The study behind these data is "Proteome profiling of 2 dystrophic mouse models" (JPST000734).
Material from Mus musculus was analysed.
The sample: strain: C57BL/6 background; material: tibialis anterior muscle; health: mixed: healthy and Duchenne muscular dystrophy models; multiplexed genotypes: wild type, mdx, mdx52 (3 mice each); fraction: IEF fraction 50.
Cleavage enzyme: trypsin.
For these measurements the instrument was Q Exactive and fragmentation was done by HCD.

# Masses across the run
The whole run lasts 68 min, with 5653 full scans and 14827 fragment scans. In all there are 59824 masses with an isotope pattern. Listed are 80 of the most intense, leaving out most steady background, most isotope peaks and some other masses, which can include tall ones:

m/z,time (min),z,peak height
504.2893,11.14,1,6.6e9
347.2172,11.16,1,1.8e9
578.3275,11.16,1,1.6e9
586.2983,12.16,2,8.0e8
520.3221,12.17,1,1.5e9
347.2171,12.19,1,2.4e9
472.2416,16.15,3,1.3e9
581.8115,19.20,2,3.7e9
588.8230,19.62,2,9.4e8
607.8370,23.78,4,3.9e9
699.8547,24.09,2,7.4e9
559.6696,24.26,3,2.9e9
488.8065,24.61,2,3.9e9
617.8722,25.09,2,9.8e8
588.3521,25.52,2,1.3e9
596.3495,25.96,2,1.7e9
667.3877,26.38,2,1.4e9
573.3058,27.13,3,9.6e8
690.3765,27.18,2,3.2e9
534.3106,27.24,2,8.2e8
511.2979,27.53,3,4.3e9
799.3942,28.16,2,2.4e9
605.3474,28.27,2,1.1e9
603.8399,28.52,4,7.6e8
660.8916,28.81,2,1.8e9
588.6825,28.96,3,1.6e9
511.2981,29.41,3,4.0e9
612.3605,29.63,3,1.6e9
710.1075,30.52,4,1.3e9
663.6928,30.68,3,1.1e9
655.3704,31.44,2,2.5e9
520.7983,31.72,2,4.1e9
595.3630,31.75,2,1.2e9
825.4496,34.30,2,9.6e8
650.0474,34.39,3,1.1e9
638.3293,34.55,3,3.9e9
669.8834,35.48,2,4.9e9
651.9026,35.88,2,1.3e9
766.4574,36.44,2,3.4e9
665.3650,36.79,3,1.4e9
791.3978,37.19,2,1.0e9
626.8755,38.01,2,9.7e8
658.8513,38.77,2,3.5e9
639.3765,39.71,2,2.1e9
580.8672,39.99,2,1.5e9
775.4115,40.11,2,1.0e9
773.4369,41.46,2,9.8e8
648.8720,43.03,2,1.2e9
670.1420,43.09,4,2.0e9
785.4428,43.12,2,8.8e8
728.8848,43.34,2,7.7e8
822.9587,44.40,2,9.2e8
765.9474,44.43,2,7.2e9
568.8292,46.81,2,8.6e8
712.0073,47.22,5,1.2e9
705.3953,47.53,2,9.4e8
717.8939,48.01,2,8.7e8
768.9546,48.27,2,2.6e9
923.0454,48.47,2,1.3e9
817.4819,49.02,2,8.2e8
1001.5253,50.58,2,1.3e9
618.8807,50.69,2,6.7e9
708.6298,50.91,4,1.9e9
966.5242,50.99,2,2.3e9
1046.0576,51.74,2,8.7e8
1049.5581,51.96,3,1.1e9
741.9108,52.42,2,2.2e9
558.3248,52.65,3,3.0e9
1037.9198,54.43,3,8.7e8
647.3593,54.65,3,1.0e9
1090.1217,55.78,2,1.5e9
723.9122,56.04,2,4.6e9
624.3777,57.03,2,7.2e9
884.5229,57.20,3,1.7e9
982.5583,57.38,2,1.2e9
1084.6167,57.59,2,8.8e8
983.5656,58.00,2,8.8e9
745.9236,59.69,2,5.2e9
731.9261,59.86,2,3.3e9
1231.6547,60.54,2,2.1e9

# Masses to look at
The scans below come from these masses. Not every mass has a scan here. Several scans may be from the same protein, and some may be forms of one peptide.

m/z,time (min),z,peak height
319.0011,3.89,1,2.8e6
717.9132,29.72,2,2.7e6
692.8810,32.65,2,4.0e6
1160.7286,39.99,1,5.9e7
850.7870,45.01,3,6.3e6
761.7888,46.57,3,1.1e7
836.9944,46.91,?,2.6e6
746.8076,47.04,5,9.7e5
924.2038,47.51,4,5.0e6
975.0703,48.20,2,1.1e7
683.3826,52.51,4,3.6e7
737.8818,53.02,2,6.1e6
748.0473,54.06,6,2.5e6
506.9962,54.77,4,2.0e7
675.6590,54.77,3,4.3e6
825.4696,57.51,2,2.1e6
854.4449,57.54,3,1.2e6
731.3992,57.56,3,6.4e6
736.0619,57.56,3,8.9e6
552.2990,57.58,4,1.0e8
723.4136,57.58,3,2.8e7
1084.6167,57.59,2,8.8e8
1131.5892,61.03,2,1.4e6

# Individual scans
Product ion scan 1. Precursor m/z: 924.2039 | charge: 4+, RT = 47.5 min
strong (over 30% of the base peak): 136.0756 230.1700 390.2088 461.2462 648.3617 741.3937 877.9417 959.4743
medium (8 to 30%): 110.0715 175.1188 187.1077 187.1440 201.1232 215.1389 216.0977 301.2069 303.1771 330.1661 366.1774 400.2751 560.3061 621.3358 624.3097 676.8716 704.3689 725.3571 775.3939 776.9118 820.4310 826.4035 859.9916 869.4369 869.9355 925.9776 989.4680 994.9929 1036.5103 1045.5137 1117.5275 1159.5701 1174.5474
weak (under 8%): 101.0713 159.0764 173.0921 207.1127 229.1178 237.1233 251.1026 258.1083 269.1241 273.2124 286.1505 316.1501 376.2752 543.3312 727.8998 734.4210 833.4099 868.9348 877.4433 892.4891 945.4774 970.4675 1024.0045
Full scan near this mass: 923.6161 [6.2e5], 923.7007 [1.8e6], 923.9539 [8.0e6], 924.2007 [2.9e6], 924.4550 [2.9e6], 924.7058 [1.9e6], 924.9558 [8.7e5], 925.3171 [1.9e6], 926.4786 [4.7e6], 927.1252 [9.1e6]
Matches:
  [TMT6plex]-AVC[Carbamidomethyl]TNYK[TMT6plex]GEASDYATLDVTGGAYTTYASQR selected as M+2 0.99
From: Titin (Ttn, A2ASS6)
Fragment annotation: [(101.07, "imm(Q)"), (136.08, "imm(Y)"), (159.08, "int AS"), (173.09, "int AT"), (175.12, "y1"), (187.14, "int TL-CO"), (201.12, "int VT"), (215.14, "int TL"), (216.10, "int TN"), (229.12, "int LD"), (230.17, "intact tag"), (258.11, "int GEA"), (273.21, "a1"), (286.15, "y2-NH3"), (301.21, "b1"), (303.18, "y2"), (316.15, "int DVT"), (330.17, "int TLD"), (390.21, "y3"), (400.28, "b2"), (461.25, "y4"), (560.31, "b3"), (624.31, "y5"), (648.36, "b7 2+"), (676.87, "b8 2+"), (725.36, "y6"), (741.39, "b9 2+"), (775.39, "b5"), (776.91, "b10 2+"), (820.43, "b11 2+"), (826.40, "y7"), (868.93, "b12-H2O 2+"), (869.44, "b12-H2O 2+ isotope"), (869.94, "b12-H2O 2+ 2nd isotope"), (877.94, "b12 2+"), (959.47, "b13 2+"), (989.47, "y8"), (994.99, "b14 2+"), (1036.51, "b15-H2O 2+"), (1045.51, "b15 2+"), (1117.53, "y10"), (1159.57, "b17 2+"), (1174.55, "y11")]

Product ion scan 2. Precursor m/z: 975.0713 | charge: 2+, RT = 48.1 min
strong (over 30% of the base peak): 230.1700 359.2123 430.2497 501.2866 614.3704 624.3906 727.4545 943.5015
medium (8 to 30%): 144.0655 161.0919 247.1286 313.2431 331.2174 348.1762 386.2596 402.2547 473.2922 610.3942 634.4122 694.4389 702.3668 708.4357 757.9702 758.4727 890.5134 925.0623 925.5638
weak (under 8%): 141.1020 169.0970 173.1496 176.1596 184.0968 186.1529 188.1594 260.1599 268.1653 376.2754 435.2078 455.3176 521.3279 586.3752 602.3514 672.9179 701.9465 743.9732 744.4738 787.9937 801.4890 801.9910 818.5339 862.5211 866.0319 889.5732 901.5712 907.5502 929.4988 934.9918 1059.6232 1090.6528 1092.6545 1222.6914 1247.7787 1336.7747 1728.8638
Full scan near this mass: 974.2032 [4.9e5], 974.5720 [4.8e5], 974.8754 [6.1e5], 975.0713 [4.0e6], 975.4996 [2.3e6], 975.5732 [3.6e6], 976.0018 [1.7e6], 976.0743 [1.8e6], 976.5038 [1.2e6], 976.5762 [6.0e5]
Matches:
  [TMT6plex]-EAAILYK[Succinyl]PAVSTK[TMT6plex] 0.70
From: Titin (Ttn, A2ASS6), if the peptide is right
Fragment annotation: [(230.17, "intact tag"), (268.17, "int PAV"), (331.22, "a1"), (359.21, "b1"), (376.28, "y1"), (402.25, "a2"), (430.25, "b2"), (473.29, "a3"), (501.29, "b3"), (586.38, "a4"), (614.37, "b4"), (727.45, "b5"), (862.52, "a6"), (890.51, "b6"), (1059.62, "y7"), (1222.69, "y8")]

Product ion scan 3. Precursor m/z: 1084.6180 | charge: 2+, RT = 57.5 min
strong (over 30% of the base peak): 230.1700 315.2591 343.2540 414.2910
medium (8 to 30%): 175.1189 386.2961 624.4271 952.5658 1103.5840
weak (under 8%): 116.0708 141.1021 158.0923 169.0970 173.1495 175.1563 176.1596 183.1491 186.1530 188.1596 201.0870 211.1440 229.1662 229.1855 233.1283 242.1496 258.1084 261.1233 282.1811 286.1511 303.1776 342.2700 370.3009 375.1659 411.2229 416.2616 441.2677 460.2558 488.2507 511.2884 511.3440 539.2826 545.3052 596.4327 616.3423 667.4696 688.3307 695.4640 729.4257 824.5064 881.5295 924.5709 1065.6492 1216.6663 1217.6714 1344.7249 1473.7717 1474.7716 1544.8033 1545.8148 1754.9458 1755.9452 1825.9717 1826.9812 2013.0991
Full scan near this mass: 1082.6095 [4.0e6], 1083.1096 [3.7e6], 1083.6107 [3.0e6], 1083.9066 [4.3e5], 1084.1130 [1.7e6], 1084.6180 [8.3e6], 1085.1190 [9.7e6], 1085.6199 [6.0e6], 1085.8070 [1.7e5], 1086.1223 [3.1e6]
Matches:
  [TMT6plex]-IAPLAEGALPYNLAELQR 0.99
From: Electrogenic aspartate/glutamate antiporter SLC25A12, mitochondrial (Slc25a12, Q8BH59)
Fragment annotation: [(141.10, "int AP-CO"), (158.09, "y1-NH3"), (169.10, "int AP"), (175.12, "y1"), (183.15, "int PL-CO"), (201.09, "int AE"), (211.14, "int PL"), (230.17, "intact tag"), (233.13, "int PY-CO"), (242.15, "int LQ"), (258.11, "int AEG"), (261.12, "int PY"), (282.18, "int APL"), (286.15, "y2-NH3"), (303.18, "y2"), (315.26, "a1"), (343.25, "b1"), (375.17, "int PYN"), (386.30, "a2"), (411.22, "int PLAE"), (414.29, "b2"), (416.26, "y3"), (488.25, "int LPYN"), (511.34, "b3"), (539.28, "int PLAEGA"), (545.31, "y4"), (596.43, "a4"), (616.34, "y5"), (624.43, "b4"), (667.47, "a5"), (688.33, "int PYNLAE"), (695.46, "b5"), (729.43, "y6"), (824.51, "b6"), (881.53, "b7"), (924.57, "a8"), (952.57, "b8"), (1065.65, "b9"), (1103.58, "y9"), (1216.67, "y10"), (1217.67, "y10 isotope"), (1344.72, "y12"), (1473.77, "y13"), (1474.77, "y13 isotope"), (1544.80, "y14"), (1545.81, "y14 isotope"), (1754.95, "y16"), (1755.95, "y16 isotope"), (1825.97, "y17"), (1826.98, "y17 isotope")]

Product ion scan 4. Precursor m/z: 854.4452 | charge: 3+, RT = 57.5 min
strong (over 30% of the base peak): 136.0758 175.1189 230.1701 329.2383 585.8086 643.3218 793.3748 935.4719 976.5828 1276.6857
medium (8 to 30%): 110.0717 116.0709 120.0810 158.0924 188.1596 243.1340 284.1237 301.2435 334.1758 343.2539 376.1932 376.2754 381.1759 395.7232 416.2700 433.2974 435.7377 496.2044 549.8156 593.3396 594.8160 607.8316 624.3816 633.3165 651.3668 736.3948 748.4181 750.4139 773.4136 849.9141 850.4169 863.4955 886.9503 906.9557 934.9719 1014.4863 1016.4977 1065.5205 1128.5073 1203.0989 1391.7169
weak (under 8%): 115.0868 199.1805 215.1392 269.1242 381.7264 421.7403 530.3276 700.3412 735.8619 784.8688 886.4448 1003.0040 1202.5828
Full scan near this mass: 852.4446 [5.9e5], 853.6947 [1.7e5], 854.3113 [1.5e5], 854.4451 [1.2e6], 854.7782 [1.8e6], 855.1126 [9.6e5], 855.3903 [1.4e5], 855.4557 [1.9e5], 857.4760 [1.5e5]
Matches:
  [TMT6plex]-VSW[Dioxidation]RPPADDGGADILGYILER 0.90
From: Titin (Ttn, A2ASS6)
Fragment annotation: [(136.08, "imm(Y)"), (158.09, "y1-NH3"), (175.12, "y1"), (215.14, "int LE-CO"), (230.17, "intact tag"), (243.13, "int LE"), (284.12, "int PAD"), (301.24, "a1"), (329.24, "b1"), (334.18, "int LGY"), (381.18, "int PPAD"), (395.72, "b4 2+"), (416.27, "b2"), (435.74, "b5-NH3 2+"), (496.20, "int PPADD"), (530.33, "y4"), (585.81, "b8 2+"), (643.32, "b9 2+"), (700.34, "b11 2+"), (735.86, "b12 2+"), (750.41, "y6"), (773.41, "b4-NH3"), (784.87, "b13-NH3 2+"), (793.37, "b13 2+"), (849.91, "b14 2+"), (850.42, "b14 2+ isotope"), (863.50, "y7"), (886.44, "y17 2+"), (886.95, "y17 2+ isotope"), (934.97, "b16 2+"), (935.47, "b16 2+ isotope"), (976.58, "y8"), (1016.50, "b17 2+"), (1276.69, "y12"), (1391.72, "y13")]

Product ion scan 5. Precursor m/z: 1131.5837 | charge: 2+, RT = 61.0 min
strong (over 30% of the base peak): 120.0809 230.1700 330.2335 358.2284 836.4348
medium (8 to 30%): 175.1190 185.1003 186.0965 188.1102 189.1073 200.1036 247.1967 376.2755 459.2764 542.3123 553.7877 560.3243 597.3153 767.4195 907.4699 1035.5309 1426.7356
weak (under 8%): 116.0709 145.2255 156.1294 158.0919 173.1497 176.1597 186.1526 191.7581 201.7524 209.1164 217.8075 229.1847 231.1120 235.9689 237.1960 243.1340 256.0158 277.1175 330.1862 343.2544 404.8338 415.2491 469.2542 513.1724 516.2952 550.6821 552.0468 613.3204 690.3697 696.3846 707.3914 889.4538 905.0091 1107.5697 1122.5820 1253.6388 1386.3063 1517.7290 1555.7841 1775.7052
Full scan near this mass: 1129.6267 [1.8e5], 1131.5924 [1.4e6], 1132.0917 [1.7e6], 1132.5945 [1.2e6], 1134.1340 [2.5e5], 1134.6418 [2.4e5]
Matches:
  [TMT6plex]-QTTFEAQAFLEAVQFFR 0.90
From: Protein Niban 1 (Niban1, Q3UW53)
Fragment annotation: [(120.08, "imm(F)"), (158.09, "y1-NH3"), (175.12, "y1"), (200.10, "int AQ"), (230.17, "intact tag"), (243.13, "int LE"), (277.12, "int FE"), (330.23, "a1"), (358.23, "b1"), (459.28, "b2"), (469.25, "y3"), (542.31, "b3-H2O"), (560.32, "b3"), (597.32, "y4"), (690.37, "b4-NH3"), (696.38, "y5"), (707.39, "b4"), (767.42, "y6"), (836.43, "b5"), (889.45, "b6-H2O"), (907.47, "b6"), (1035.53, "b7"), (1122.58, "p-H2O 2+"), (1253.64, "b9"), (1426.74, "y12"), (1555.78, "y13")]

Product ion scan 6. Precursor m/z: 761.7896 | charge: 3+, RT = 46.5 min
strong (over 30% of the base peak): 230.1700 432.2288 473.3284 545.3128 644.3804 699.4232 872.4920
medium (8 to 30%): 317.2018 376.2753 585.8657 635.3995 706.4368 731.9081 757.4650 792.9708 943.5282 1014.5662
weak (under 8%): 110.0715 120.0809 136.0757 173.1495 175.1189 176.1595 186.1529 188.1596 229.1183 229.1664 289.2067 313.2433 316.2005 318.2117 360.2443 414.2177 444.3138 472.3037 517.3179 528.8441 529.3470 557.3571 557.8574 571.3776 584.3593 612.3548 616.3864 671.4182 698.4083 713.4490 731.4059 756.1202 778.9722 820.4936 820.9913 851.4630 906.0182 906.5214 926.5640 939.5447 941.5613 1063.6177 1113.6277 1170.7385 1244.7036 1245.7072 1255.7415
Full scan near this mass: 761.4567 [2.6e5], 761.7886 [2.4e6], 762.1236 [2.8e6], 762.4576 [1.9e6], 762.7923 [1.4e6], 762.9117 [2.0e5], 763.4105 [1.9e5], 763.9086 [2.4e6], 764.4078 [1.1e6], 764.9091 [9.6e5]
Matches:
  [TMT6plex]-SDLVLDAAVGGK[TMT6plex]PEPK[TMT6plex] 0.99
From: Titin (Ttn, A2ASS6)
Fragment annotation: [(229.12, "int DL"), (230.17, "intact tag"), (289.21, "a1"), (317.20, "b1"), (376.28, "y1"), (414.22, "b2-H2O"), (432.23, "b2"), (473.33, "y2"), (517.32, "a3"), (528.84, "y5 2+"), (529.35, "y5 2+ isotope"), (545.31, "b3"), (557.36, "y6 2+"), (557.86, "y6 2+ isotope"), (571.38, "int VGGK[TMT6plex]"), (584.36, "y3-H2O"), (585.87, "y7 2+"), (616.39, "a4"), (635.40, "y8 2+"), (644.38, "b4"), (699.42, "y4"), (706.44, "y10 2+"), (756.12, "p-NH3 3+"), (757.47, "b5"), (792.97, "b12 2+"), (820.49, "y12 2+"), (820.99, "y12 2+ isotope"), (872.49, "b6"), (906.02, "b14 2+"), (906.52, "b14 2+ isotope"), (926.56, "y14 2+"), (943.53, "b7"), (1014.57, "b8"), (1113.63, "b9")]

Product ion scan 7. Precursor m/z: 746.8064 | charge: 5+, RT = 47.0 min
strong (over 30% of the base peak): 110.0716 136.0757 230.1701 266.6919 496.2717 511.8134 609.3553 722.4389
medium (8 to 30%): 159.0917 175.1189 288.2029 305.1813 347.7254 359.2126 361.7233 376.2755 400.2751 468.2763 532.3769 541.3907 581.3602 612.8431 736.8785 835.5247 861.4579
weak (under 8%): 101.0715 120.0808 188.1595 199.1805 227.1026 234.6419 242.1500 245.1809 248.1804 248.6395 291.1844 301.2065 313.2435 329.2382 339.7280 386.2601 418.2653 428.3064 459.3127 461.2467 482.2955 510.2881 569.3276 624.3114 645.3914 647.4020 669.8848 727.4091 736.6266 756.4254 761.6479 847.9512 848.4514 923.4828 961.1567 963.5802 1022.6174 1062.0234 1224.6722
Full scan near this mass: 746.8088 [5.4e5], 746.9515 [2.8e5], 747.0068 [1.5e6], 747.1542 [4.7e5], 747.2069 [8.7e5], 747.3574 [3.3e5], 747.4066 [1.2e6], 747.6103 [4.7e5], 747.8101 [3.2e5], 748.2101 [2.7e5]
Matches:
  [TMT6plex]-EHIIIQWTK[TMT6plex]PESDGGNEISN[Deamidated]YLVDK[TMT6plex]R 0.98
From: Titin (Ttn, A2ASS6)
Fragment annotation: [(101.07, "imm(Q)"), (110.07, "imm(H)"), (136.08, "imm(Y)"), (159.09, "imm(W)"), (175.12, "y1"), (227.10, "int PE"), (230.17, "intact tag"), (242.15, "int IQ"), (248.64, "b2 2+"), (266.69, "y2 2+"), (305.18, "b3 2+"), (359.21, "b1"), (361.72, "b4 2+"), (418.27, "b5 2+"), (459.31, "int TK[TMT6plex]"), (468.28, "a2"), (482.30, "b6 2+"), (496.27, "b2"), (511.81, "y6 2+"), (532.38, "y2"), (569.33, "y7 2+"), (581.36, "a3"), (609.36, "b3"), (612.84, "y8 2+"), (645.39, "int WTK[TMT6plex]"), (647.40, "y3"), (722.44, "b4"), (835.52, "b5"), (847.95, "y13 2+"), (848.45, "y13 2+ isotope"), (963.58, "b6"), (1022.62, "y6"), (1062.02, "y17 2+"), (1224.67, "y8")]

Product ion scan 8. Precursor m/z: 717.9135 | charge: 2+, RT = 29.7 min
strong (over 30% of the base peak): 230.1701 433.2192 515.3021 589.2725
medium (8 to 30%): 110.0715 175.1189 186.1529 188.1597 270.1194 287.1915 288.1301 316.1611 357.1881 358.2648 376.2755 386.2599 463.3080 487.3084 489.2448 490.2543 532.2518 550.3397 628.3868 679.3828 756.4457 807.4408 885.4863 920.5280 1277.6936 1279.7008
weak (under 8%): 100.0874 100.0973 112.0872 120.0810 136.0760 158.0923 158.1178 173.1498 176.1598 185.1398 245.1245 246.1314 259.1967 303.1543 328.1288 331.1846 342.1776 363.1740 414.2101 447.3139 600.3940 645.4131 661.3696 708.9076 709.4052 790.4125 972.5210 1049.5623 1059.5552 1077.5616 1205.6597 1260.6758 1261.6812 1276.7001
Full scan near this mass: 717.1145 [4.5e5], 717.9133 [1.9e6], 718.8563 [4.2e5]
Matches:
  [TMT6plex]-GVELQESSK[TMT6plex] 0.99
From: Titin (Ttn, A2ASS6)
Fragment annotation: [(230.17, "intact tag"), (259.20, "a1"), (287.19, "b1"), (358.26, "a2"), (376.28, "y1"), (386.26, "b2"), (463.31, "y2"), (487.31, "a3"), (515.30, "b3"), (550.34, "y3"), (600.39, "a4"), (628.39, "b4"), (661.37, "y4-H2O"), (679.38, "y4"), (708.91, "p-H2O 2+"), (709.41, "p-NH3 2+"), (756.45, "b5"), (790.41, "y5-NH3"), (807.44, "y5"), (885.49, "b6"), (920.53, "y6"), (972.52, "b7"), (1049.56, "y7"), (1059.56, "b8")]

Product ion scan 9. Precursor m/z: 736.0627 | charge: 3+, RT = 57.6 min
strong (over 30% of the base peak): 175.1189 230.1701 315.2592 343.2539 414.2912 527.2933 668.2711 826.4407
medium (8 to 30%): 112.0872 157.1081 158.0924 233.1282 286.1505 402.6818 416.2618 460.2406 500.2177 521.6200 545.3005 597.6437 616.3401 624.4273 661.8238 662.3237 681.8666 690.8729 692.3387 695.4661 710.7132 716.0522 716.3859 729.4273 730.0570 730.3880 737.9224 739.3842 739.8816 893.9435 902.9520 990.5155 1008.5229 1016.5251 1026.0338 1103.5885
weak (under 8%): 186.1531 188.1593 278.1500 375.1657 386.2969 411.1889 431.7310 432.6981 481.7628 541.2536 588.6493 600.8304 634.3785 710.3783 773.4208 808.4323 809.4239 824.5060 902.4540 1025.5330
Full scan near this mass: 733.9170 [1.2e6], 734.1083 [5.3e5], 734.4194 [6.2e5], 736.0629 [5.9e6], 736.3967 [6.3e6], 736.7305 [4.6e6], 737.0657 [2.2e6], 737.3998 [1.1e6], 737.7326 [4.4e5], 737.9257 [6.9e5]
Against scan 3, the neutral mass is about 37.94 Da heavier. Shared peaks include that scan's b2, b4, b5, y1, y3, y4, y5 and y6. Shifted by that mass: that scan's b8 to 990.52, b9 to 1103.59.
Matches:
  [TMT6plex]-IAPLAEGALPYNLAELQR with a calcium ion in place of two protons (+37.947 Da) (unlocalised) 0.90
From: Electrogenic aspartate/glutamate antiporter SLC25A12, mitochondrial (Slc25a12, Q8BH59)
Fragment annotation: [(112.09, "imm(R-NH3)"), (157.11, "y1-H2O"), (158.09, "y1-NH3"), (175.12, "y1"), (230.17, "intact tag"), (286.15, "y2-NH3"), (315.26, "a1"), (343.25, "b1"), (375.17, "int PYN"), (386.30, "a2"), (414.29, "b2"), (416.26, "y3"), (527.29, "y4-H2O"), (545.30, "y4"), (616.34, "y5"), (624.43, "b4"), (695.47, "b5"), (729.43, "y6"), (730.06, "p-H2O 3+"), (730.39, "p-NH3 3+"), (826.44, "y7-NH3"), (990.52, "b8"), (1103.59, "b9")]

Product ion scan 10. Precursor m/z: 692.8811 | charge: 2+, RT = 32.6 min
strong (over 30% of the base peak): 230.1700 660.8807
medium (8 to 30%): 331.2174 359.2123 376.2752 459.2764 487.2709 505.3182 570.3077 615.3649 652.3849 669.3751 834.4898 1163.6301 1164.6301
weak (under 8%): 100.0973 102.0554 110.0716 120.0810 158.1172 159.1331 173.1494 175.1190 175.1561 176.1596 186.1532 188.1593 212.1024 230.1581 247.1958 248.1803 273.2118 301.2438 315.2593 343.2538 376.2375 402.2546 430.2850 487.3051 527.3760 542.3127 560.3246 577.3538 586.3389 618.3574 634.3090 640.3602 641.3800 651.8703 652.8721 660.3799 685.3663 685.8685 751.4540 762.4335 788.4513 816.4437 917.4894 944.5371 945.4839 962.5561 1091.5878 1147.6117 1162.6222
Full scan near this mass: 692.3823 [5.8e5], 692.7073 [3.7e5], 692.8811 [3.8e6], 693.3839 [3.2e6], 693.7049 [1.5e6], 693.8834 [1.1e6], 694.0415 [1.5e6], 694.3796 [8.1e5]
Matches:
  [TMT6plex]-EQM[Oxidation]VFEK[TMT6plex] 0.99
From: Coatomer subunit zeta-2 (Copz2, Q9JHH9)
Fragment annotation: [(102.06, "imm(E)"), (120.08, "imm(F)"), (230.17, "intact tag"), (331.22, "a1"), (359.21, "b1"), (376.28, "y1"), (459.28, "a2"), (487.27, "b2"), (487.31, "y2-H2O"), (505.32, "y2"), (570.31, "b3-CH4SO"), (634.31, "b3"), (652.38, "y3"), (660.88, "p-CH4SO 2+"), (669.38, "b4-CH4SO"), (751.45, "y4"), (816.44, "b5-CH4SO"), (834.49, "y5-CH4SO"), (945.48, "b6-CH4SO"), (962.56, "y6-CH4SO")]

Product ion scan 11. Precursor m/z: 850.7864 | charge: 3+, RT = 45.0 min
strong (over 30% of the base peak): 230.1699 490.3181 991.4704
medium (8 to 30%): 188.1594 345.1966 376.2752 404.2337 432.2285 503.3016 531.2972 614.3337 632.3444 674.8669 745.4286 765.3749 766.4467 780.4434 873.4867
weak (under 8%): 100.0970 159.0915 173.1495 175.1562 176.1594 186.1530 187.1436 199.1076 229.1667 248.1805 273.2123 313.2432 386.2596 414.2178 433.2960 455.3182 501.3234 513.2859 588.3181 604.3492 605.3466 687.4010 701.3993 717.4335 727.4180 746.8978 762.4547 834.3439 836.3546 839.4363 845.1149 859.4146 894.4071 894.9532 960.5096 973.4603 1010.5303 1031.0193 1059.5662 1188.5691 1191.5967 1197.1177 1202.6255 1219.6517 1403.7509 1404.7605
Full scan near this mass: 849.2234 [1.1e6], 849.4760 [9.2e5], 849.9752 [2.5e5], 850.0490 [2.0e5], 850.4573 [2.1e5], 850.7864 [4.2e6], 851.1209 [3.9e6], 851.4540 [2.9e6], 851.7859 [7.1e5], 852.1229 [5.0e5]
Matches:
  [TMT6plex]-DSVTLQWE[Methyl]K[TMT6plex]PEC[Carbamidomethyl]DGGK[TMT6plex] 0.90
From: Titin (Ttn, A2ASS6)
Fragment annotation: [(159.09, "imm(W)"), (230.17, "intact tag"), (345.20, "b1"), (376.28, "y1"), (404.23, "a2"), (414.22, "b2-H2O"), (432.23, "b2"), (433.30, "y2"), (455.32, "int K[TMT6plex]P"), (490.32, "y3"), (501.32, "int E[Methyl]K[TMT6plex]"), (503.30, "a3"), (513.29, "b3-H2O"), (531.30, "b3"), (588.32, "y4-NH3"), (604.35, "a4"), (605.35, "y4"), (614.33, "b4-H2O"), (632.34, "b4"), (674.87, "y8 2+"), (687.40, "int WE[Methyl]K[TMT6plex]"), (717.43, "a5"), (727.42, "b5-H2O"), (745.43, "b5"), (765.37, "y5"), (780.44, "b9 2+"), (839.44, "y10 2+"), (845.11, "p-NH3 3+"), (873.49, "b6"), (894.95, "y11-NH3 2+"), (973.46, "y7-H2O"), (991.47, "y7"), (1010.53, "y13 2+"), (1031.02, "b13 2+"), (1059.57, "b7"), (1202.63, "b8")]

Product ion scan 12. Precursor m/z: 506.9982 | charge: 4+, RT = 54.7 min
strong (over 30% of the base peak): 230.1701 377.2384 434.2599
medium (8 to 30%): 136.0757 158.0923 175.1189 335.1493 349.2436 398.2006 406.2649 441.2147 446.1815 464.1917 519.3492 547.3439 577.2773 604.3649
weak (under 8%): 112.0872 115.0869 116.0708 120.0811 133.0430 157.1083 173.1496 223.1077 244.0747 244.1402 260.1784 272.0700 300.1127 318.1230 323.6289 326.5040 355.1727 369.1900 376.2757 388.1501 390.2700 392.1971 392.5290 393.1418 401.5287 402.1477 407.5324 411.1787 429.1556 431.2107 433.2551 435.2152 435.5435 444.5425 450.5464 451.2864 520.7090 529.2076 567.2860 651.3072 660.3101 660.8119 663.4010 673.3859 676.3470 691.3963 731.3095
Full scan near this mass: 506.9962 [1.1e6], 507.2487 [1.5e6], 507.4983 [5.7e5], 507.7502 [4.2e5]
Matches:
  [TMT6plex]-FGIGSYLQSEVIEC[Carbamidomethyl]R with a potassium ion in place of a proton (+37.956 Da) (unlocalised) 0.90
From: Titin (Ttn, A2ASS6)
Fragment annotation: [(112.09, "imm(R-NH3)"), (120.08, "imm(F)"), (133.04, "imm(C(cam))"), (136.08, "imm(Y)"), (157.11, "y1-H2O"), (158.09, "y1-NH3"), (175.12, "y1"), (230.17, "intact tag"), (318.12, "y2-NH3"), (335.15, "y2"), (349.24, "a1"), (377.24, "b1"), (406.26, "a2"), (434.26, "b2"), (446.18, "y3-H2O"), (464.19, "y3"), (519.35, "a3"), (547.34, "b3"), (577.28, "y4"), (604.36, "b4"), (663.40, "a5"), (673.39, "b5-H2O"), (676.35, "y5"), (691.40, "b5"), (731.31, "y12-NH3 2+")]

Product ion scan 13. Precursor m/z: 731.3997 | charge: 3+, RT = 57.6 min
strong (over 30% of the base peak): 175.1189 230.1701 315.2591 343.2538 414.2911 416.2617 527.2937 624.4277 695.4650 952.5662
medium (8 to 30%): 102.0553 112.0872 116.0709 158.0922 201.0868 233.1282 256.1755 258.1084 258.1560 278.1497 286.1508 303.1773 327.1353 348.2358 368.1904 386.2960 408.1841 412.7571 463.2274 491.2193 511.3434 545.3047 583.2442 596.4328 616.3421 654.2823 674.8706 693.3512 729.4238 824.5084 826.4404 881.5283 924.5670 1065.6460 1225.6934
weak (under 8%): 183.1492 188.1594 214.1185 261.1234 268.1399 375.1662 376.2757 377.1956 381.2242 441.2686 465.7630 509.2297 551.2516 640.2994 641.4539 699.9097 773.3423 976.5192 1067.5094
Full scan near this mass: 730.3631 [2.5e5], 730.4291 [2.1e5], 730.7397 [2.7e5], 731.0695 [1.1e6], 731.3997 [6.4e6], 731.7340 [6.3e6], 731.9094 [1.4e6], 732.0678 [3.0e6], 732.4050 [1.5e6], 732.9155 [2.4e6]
Relative to scan 3, this peptide measures about 23.96 Da heavier. Shared peaks include scan 3's b5, b6, b7, b8, b9, y1, y2 and y3. Shifted by that mass: scan 3's y5 to 640.30.
Matches:
  [TMT6plex]-IAPLAEGALPYNLAELQR + an aluminium ion in place of three protons (+23.958 Da) (site open) 0.90
From: Electrogenic aspartate/glutamate antiporter SLC25A12, mitochondrial (Slc25a12, Q8BH59)
Fragment annotation: [(102.06, "imm(E)"), (112.09, "imm(R-NH3)"), (158.09, "y1-NH3"), (175.12, "y1"), (201.09, "int AE"), (230.17, "intact tag"), (233.13, "int PY-CO"), (258.11, "int AEG"), (261.12, "int PY"), (286.15, "y2-NH3"), (303.18, "y2"), (315.26, "a1"), (343.25, "b1"), (368.19, "y6-H2O 2+"), (375.17, "int PYN"), (377.20, "y6 2+"), (386.30, "a2"), (414.29, "b2"), (416.26, "y3"), (511.34, "b3"), (551.25, "y4-H2O"), (596.43, "a4"), (624.43, "b4"), (640.30, "y5"), (695.47, "b5"), (824.51, "b6"), (881.53, "b7"), (924.57, "a8"), (952.57, "b8"), (1065.65, "b9")]

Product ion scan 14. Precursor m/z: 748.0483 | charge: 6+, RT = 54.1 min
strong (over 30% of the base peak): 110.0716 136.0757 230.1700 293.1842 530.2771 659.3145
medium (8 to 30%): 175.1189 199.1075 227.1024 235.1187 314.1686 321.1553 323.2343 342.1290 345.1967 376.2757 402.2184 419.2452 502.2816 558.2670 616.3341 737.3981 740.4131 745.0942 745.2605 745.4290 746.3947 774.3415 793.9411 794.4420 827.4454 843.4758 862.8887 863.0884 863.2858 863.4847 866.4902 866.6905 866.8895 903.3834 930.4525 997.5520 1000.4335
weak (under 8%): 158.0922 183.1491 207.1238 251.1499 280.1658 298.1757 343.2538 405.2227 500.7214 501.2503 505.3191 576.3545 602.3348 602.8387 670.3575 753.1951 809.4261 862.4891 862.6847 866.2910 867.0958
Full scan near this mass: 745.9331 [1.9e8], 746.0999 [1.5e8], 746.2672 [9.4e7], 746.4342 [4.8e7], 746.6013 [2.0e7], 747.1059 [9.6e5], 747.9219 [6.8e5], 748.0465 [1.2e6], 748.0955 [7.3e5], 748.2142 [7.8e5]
Matches:
  [TMT6plex]-DGQPLSLGPHIEIVHEGLDYYALHIRDTLPEDTGYYR selected as M+1 0.99
From: Titin (Ttn, A2ASS6)
Fragment annotation: [(110.07, "imm(H)"), (136.08, "imm(Y)"), (158.09, "y1-NH3"), (175.12, "y1"), (199.11, "int PE-CO"), (207.12, "int PH-CO"), (227.10, "int PE"), (230.17, "intact tag"), (235.12, "int PH"), (251.15, "int HI"), (280.17, "int PLS-H2O"), (298.18, "int PLS"), (321.16, "y2-NH3"), (342.13, "int PED"), (345.20, "b1"), (402.22, "b2"), (405.22, "int LGPH"), (500.72, "y8 2+"), (501.25, "y3"), (502.28, "a3"), (530.28, "b3"), (558.27, "y4"), (616.33, "b10 2+"), (659.31, "y5"), (670.36, "b17 3+"), (737.40, "b12 2+"), (740.41, "b5"), (746.39, "b19 3+"), (774.34, "y6"), (793.94, "b13 2+"), (794.44, "b13 2+ isotope"), (827.45, "b6"), (843.48, "b14 2+"), (903.38, "y7"), (997.55, "b8"), (1000.43, "y8")]

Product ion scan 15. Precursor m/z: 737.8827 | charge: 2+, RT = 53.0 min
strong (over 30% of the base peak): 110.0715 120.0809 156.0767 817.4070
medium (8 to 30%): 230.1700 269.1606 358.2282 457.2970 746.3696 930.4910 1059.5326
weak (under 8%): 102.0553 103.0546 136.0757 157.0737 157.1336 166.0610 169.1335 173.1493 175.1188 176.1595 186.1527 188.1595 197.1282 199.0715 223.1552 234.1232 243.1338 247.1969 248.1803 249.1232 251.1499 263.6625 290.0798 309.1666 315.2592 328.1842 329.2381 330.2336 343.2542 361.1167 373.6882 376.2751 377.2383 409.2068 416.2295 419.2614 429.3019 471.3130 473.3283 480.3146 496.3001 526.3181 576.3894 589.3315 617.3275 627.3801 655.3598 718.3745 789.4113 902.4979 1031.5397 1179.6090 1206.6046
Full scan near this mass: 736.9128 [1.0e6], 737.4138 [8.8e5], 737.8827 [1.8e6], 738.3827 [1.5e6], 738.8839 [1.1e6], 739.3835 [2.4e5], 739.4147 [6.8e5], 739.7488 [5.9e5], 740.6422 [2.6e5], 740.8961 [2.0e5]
Matches:
  [TMT6plex]-QVC[Carbamidomethyl]EALEFLH 0.99
From: Titin (Ttn, A2ASS6)
Fragment annotation: [(102.06, "imm(E)"), (110.07, "imm(H)"), (120.08, "imm(F)"), (156.08, "y1"), (230.17, "intact tag"), (243.13, "int LE"), (251.15, "y2-H2O"), (269.16, "y2"), (290.08, "int C[Carbamidomethyl]E"), (330.23, "a1"), (358.23, "b1"), (361.12, "int C[Carbamidomethyl]EA"), (416.23, "y3"), (429.30, "a2"), (457.30, "b2"), (589.33, "a3"), (617.33, "b3"), (718.37, "a4"), (746.37, "b4"), (789.41, "a5"), (817.41, "b5"), (902.50, "a6"), (930.49, "b6"), (1031.54, "a7"), (1059.53, "b7"), (1206.60, "b8")]

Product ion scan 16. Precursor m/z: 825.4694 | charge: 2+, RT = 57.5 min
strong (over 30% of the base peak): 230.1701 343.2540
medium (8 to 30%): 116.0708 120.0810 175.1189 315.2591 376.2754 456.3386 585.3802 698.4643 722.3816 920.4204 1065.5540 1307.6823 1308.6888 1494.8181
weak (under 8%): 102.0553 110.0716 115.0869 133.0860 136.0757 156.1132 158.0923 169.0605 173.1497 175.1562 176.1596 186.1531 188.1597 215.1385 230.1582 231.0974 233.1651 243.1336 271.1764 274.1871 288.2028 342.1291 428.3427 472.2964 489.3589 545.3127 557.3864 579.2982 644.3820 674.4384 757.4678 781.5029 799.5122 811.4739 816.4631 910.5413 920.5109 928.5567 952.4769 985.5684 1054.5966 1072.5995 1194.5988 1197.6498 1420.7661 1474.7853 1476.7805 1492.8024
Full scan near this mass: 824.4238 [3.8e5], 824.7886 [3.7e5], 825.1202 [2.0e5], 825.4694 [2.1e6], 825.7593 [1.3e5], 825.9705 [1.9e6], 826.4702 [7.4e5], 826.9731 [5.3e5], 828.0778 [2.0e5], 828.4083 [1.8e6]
Matches:
  [TMT6plex]-LLEITEGSE[Methyl]FLR 0.90
From: Iron-sulfur cluster assembly 2 homolog, mitochondrial (Isca2, Q9DCB8)
Fragment annotation: [(102.06, "imm(E)"), (120.08, "imm(F)"), (158.09, "y1-NH3"), (175.12, "y1"), (215.14, "int IT"), (230.17, "intact tag"), (231.10, "int TE"), (243.13, "int LE"), (271.18, "y2-NH3"), (288.20, "y2"), (315.26, "a1"), (343.25, "b1"), (428.34, "a2"), (456.34, "b2"), (557.39, "a3"), (585.38, "b3"), (698.46, "b4"), (722.38, "y6"), (781.50, "b5-H2O"), (799.51, "b5"), (816.46, "p-H2O 2+"), (910.54, "b6-H2O"), (928.56, "b6"), (952.48, "y8"), (985.57, "b7"), (1054.60, "b8-H2O"), (1065.55, "y9"), (1072.60, "b8"), (1194.60, "y10"), (1197.65, "b9-H2O"), (1307.68, "y11"), (1308.69, "y11 isotope")]

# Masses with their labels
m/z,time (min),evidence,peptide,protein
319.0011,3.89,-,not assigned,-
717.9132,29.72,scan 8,[TMT6plex]-GVELQESSK[TMT6plex],Ttn
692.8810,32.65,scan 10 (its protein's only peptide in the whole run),[TMT6plex]-EQM[Oxidation]VFEK[TMT6plex],Copz2 (rests on one peptide)
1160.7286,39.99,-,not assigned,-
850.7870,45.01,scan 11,[TMT6plex]-DSVTLQWE[Methyl]K[TMT6plex]PEC[Carbamidomethyl]DGGK[TMT6plex],Ttn
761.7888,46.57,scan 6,[TMT6plex]-SDLVLDAAVGGK[TMT6plex]PEPK[TMT6plex],Ttn
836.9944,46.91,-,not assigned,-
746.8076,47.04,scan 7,[TMT6plex]-EHIIIQWTK[TMT6plex]PESDGGNEISN[Deamidated]YLVDK[TMT6plex]R,Ttn
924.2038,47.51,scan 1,[TMT6plex]-AVC[Carbamidomethyl]TNYK[TMT6plex]GEASDYATLDVTGGAYTTYASQR selected as M+2,Ttn
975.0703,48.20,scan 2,[TMT6plex]-EAAILYK[Succinyl]PAVSTK[TMT6plex] (uncertain),"Ttn, if the peptide is right"
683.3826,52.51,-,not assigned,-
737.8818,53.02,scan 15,[TMT6plex]-QVC[Carbamidomethyl]EALEFLH,Ttn
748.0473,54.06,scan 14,[TMT6plex]-DGQPLSLGPHIEIVHEGLDYYALHIRDTLPEDTGYYR selected as M+1,Ttn
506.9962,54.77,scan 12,"[TMT6plex]-FGIGSYLQSEVIEC[Carbamidomethyl]R plus a potassium ion in place of a proton (+37.956 Da), site not determined",Ttn
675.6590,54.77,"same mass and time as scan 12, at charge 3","[TMT6plex]-FGIGSYLQSEVIEC[Carbamidomethyl]R plus a potassium ion in place of a proton (+37.956 Da), site not determined",Ttn
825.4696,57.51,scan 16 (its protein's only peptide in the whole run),[TMT6plex]-LLEITEGSE[Methyl]FLR,Isca2 (rests on one peptide)
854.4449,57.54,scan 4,[TMT6plex]-VSW[Dioxidation]RPPADDGGADILGYILER,Ttn
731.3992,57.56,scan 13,"[TMT6plex]-IAPLAEGALPYNLAELQR and an aluminium ion in place of three protons (+23.958 Da), position not fixed by the fragments",Slc25a12
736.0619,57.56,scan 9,[TMT6plex]-IAPLAEGALPYNLAELQR with a calcium ion in place of two protons (+37.947 Da); the site is not settled,Slc25a12
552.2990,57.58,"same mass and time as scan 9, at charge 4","[TMT6plex]-IAPLAEGALPYNLAELQR and a calcium ion in place of two protons (+37.947 Da), position not fixed by the fragments",Slc25a12
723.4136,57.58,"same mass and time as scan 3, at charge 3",[TMT6plex]-IAPLAEGALPYNLAELQR,Slc25a12
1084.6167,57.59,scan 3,[TMT6plex]-IAPLAEGALPYNLAELQR,Slc25a12
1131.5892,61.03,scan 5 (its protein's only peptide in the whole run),[TMT6plex]-QTTFEAQAFLEAVQFFR,Niban1 (rests on one peptide)

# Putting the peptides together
- Scans 1, 4, 6, 7, 8, 11, 12, 14 and 15: 9 peptides of Titin (Ttn, A2ASS6). These scans cover residues 30852-30867, 31043-31068, 31701-31715, 32036-32056, 32234-32249, 33143-33152, 33619-33655, 34200-34208 and 34235-34264 of its 35213 residues. Scan 2 may belong here too.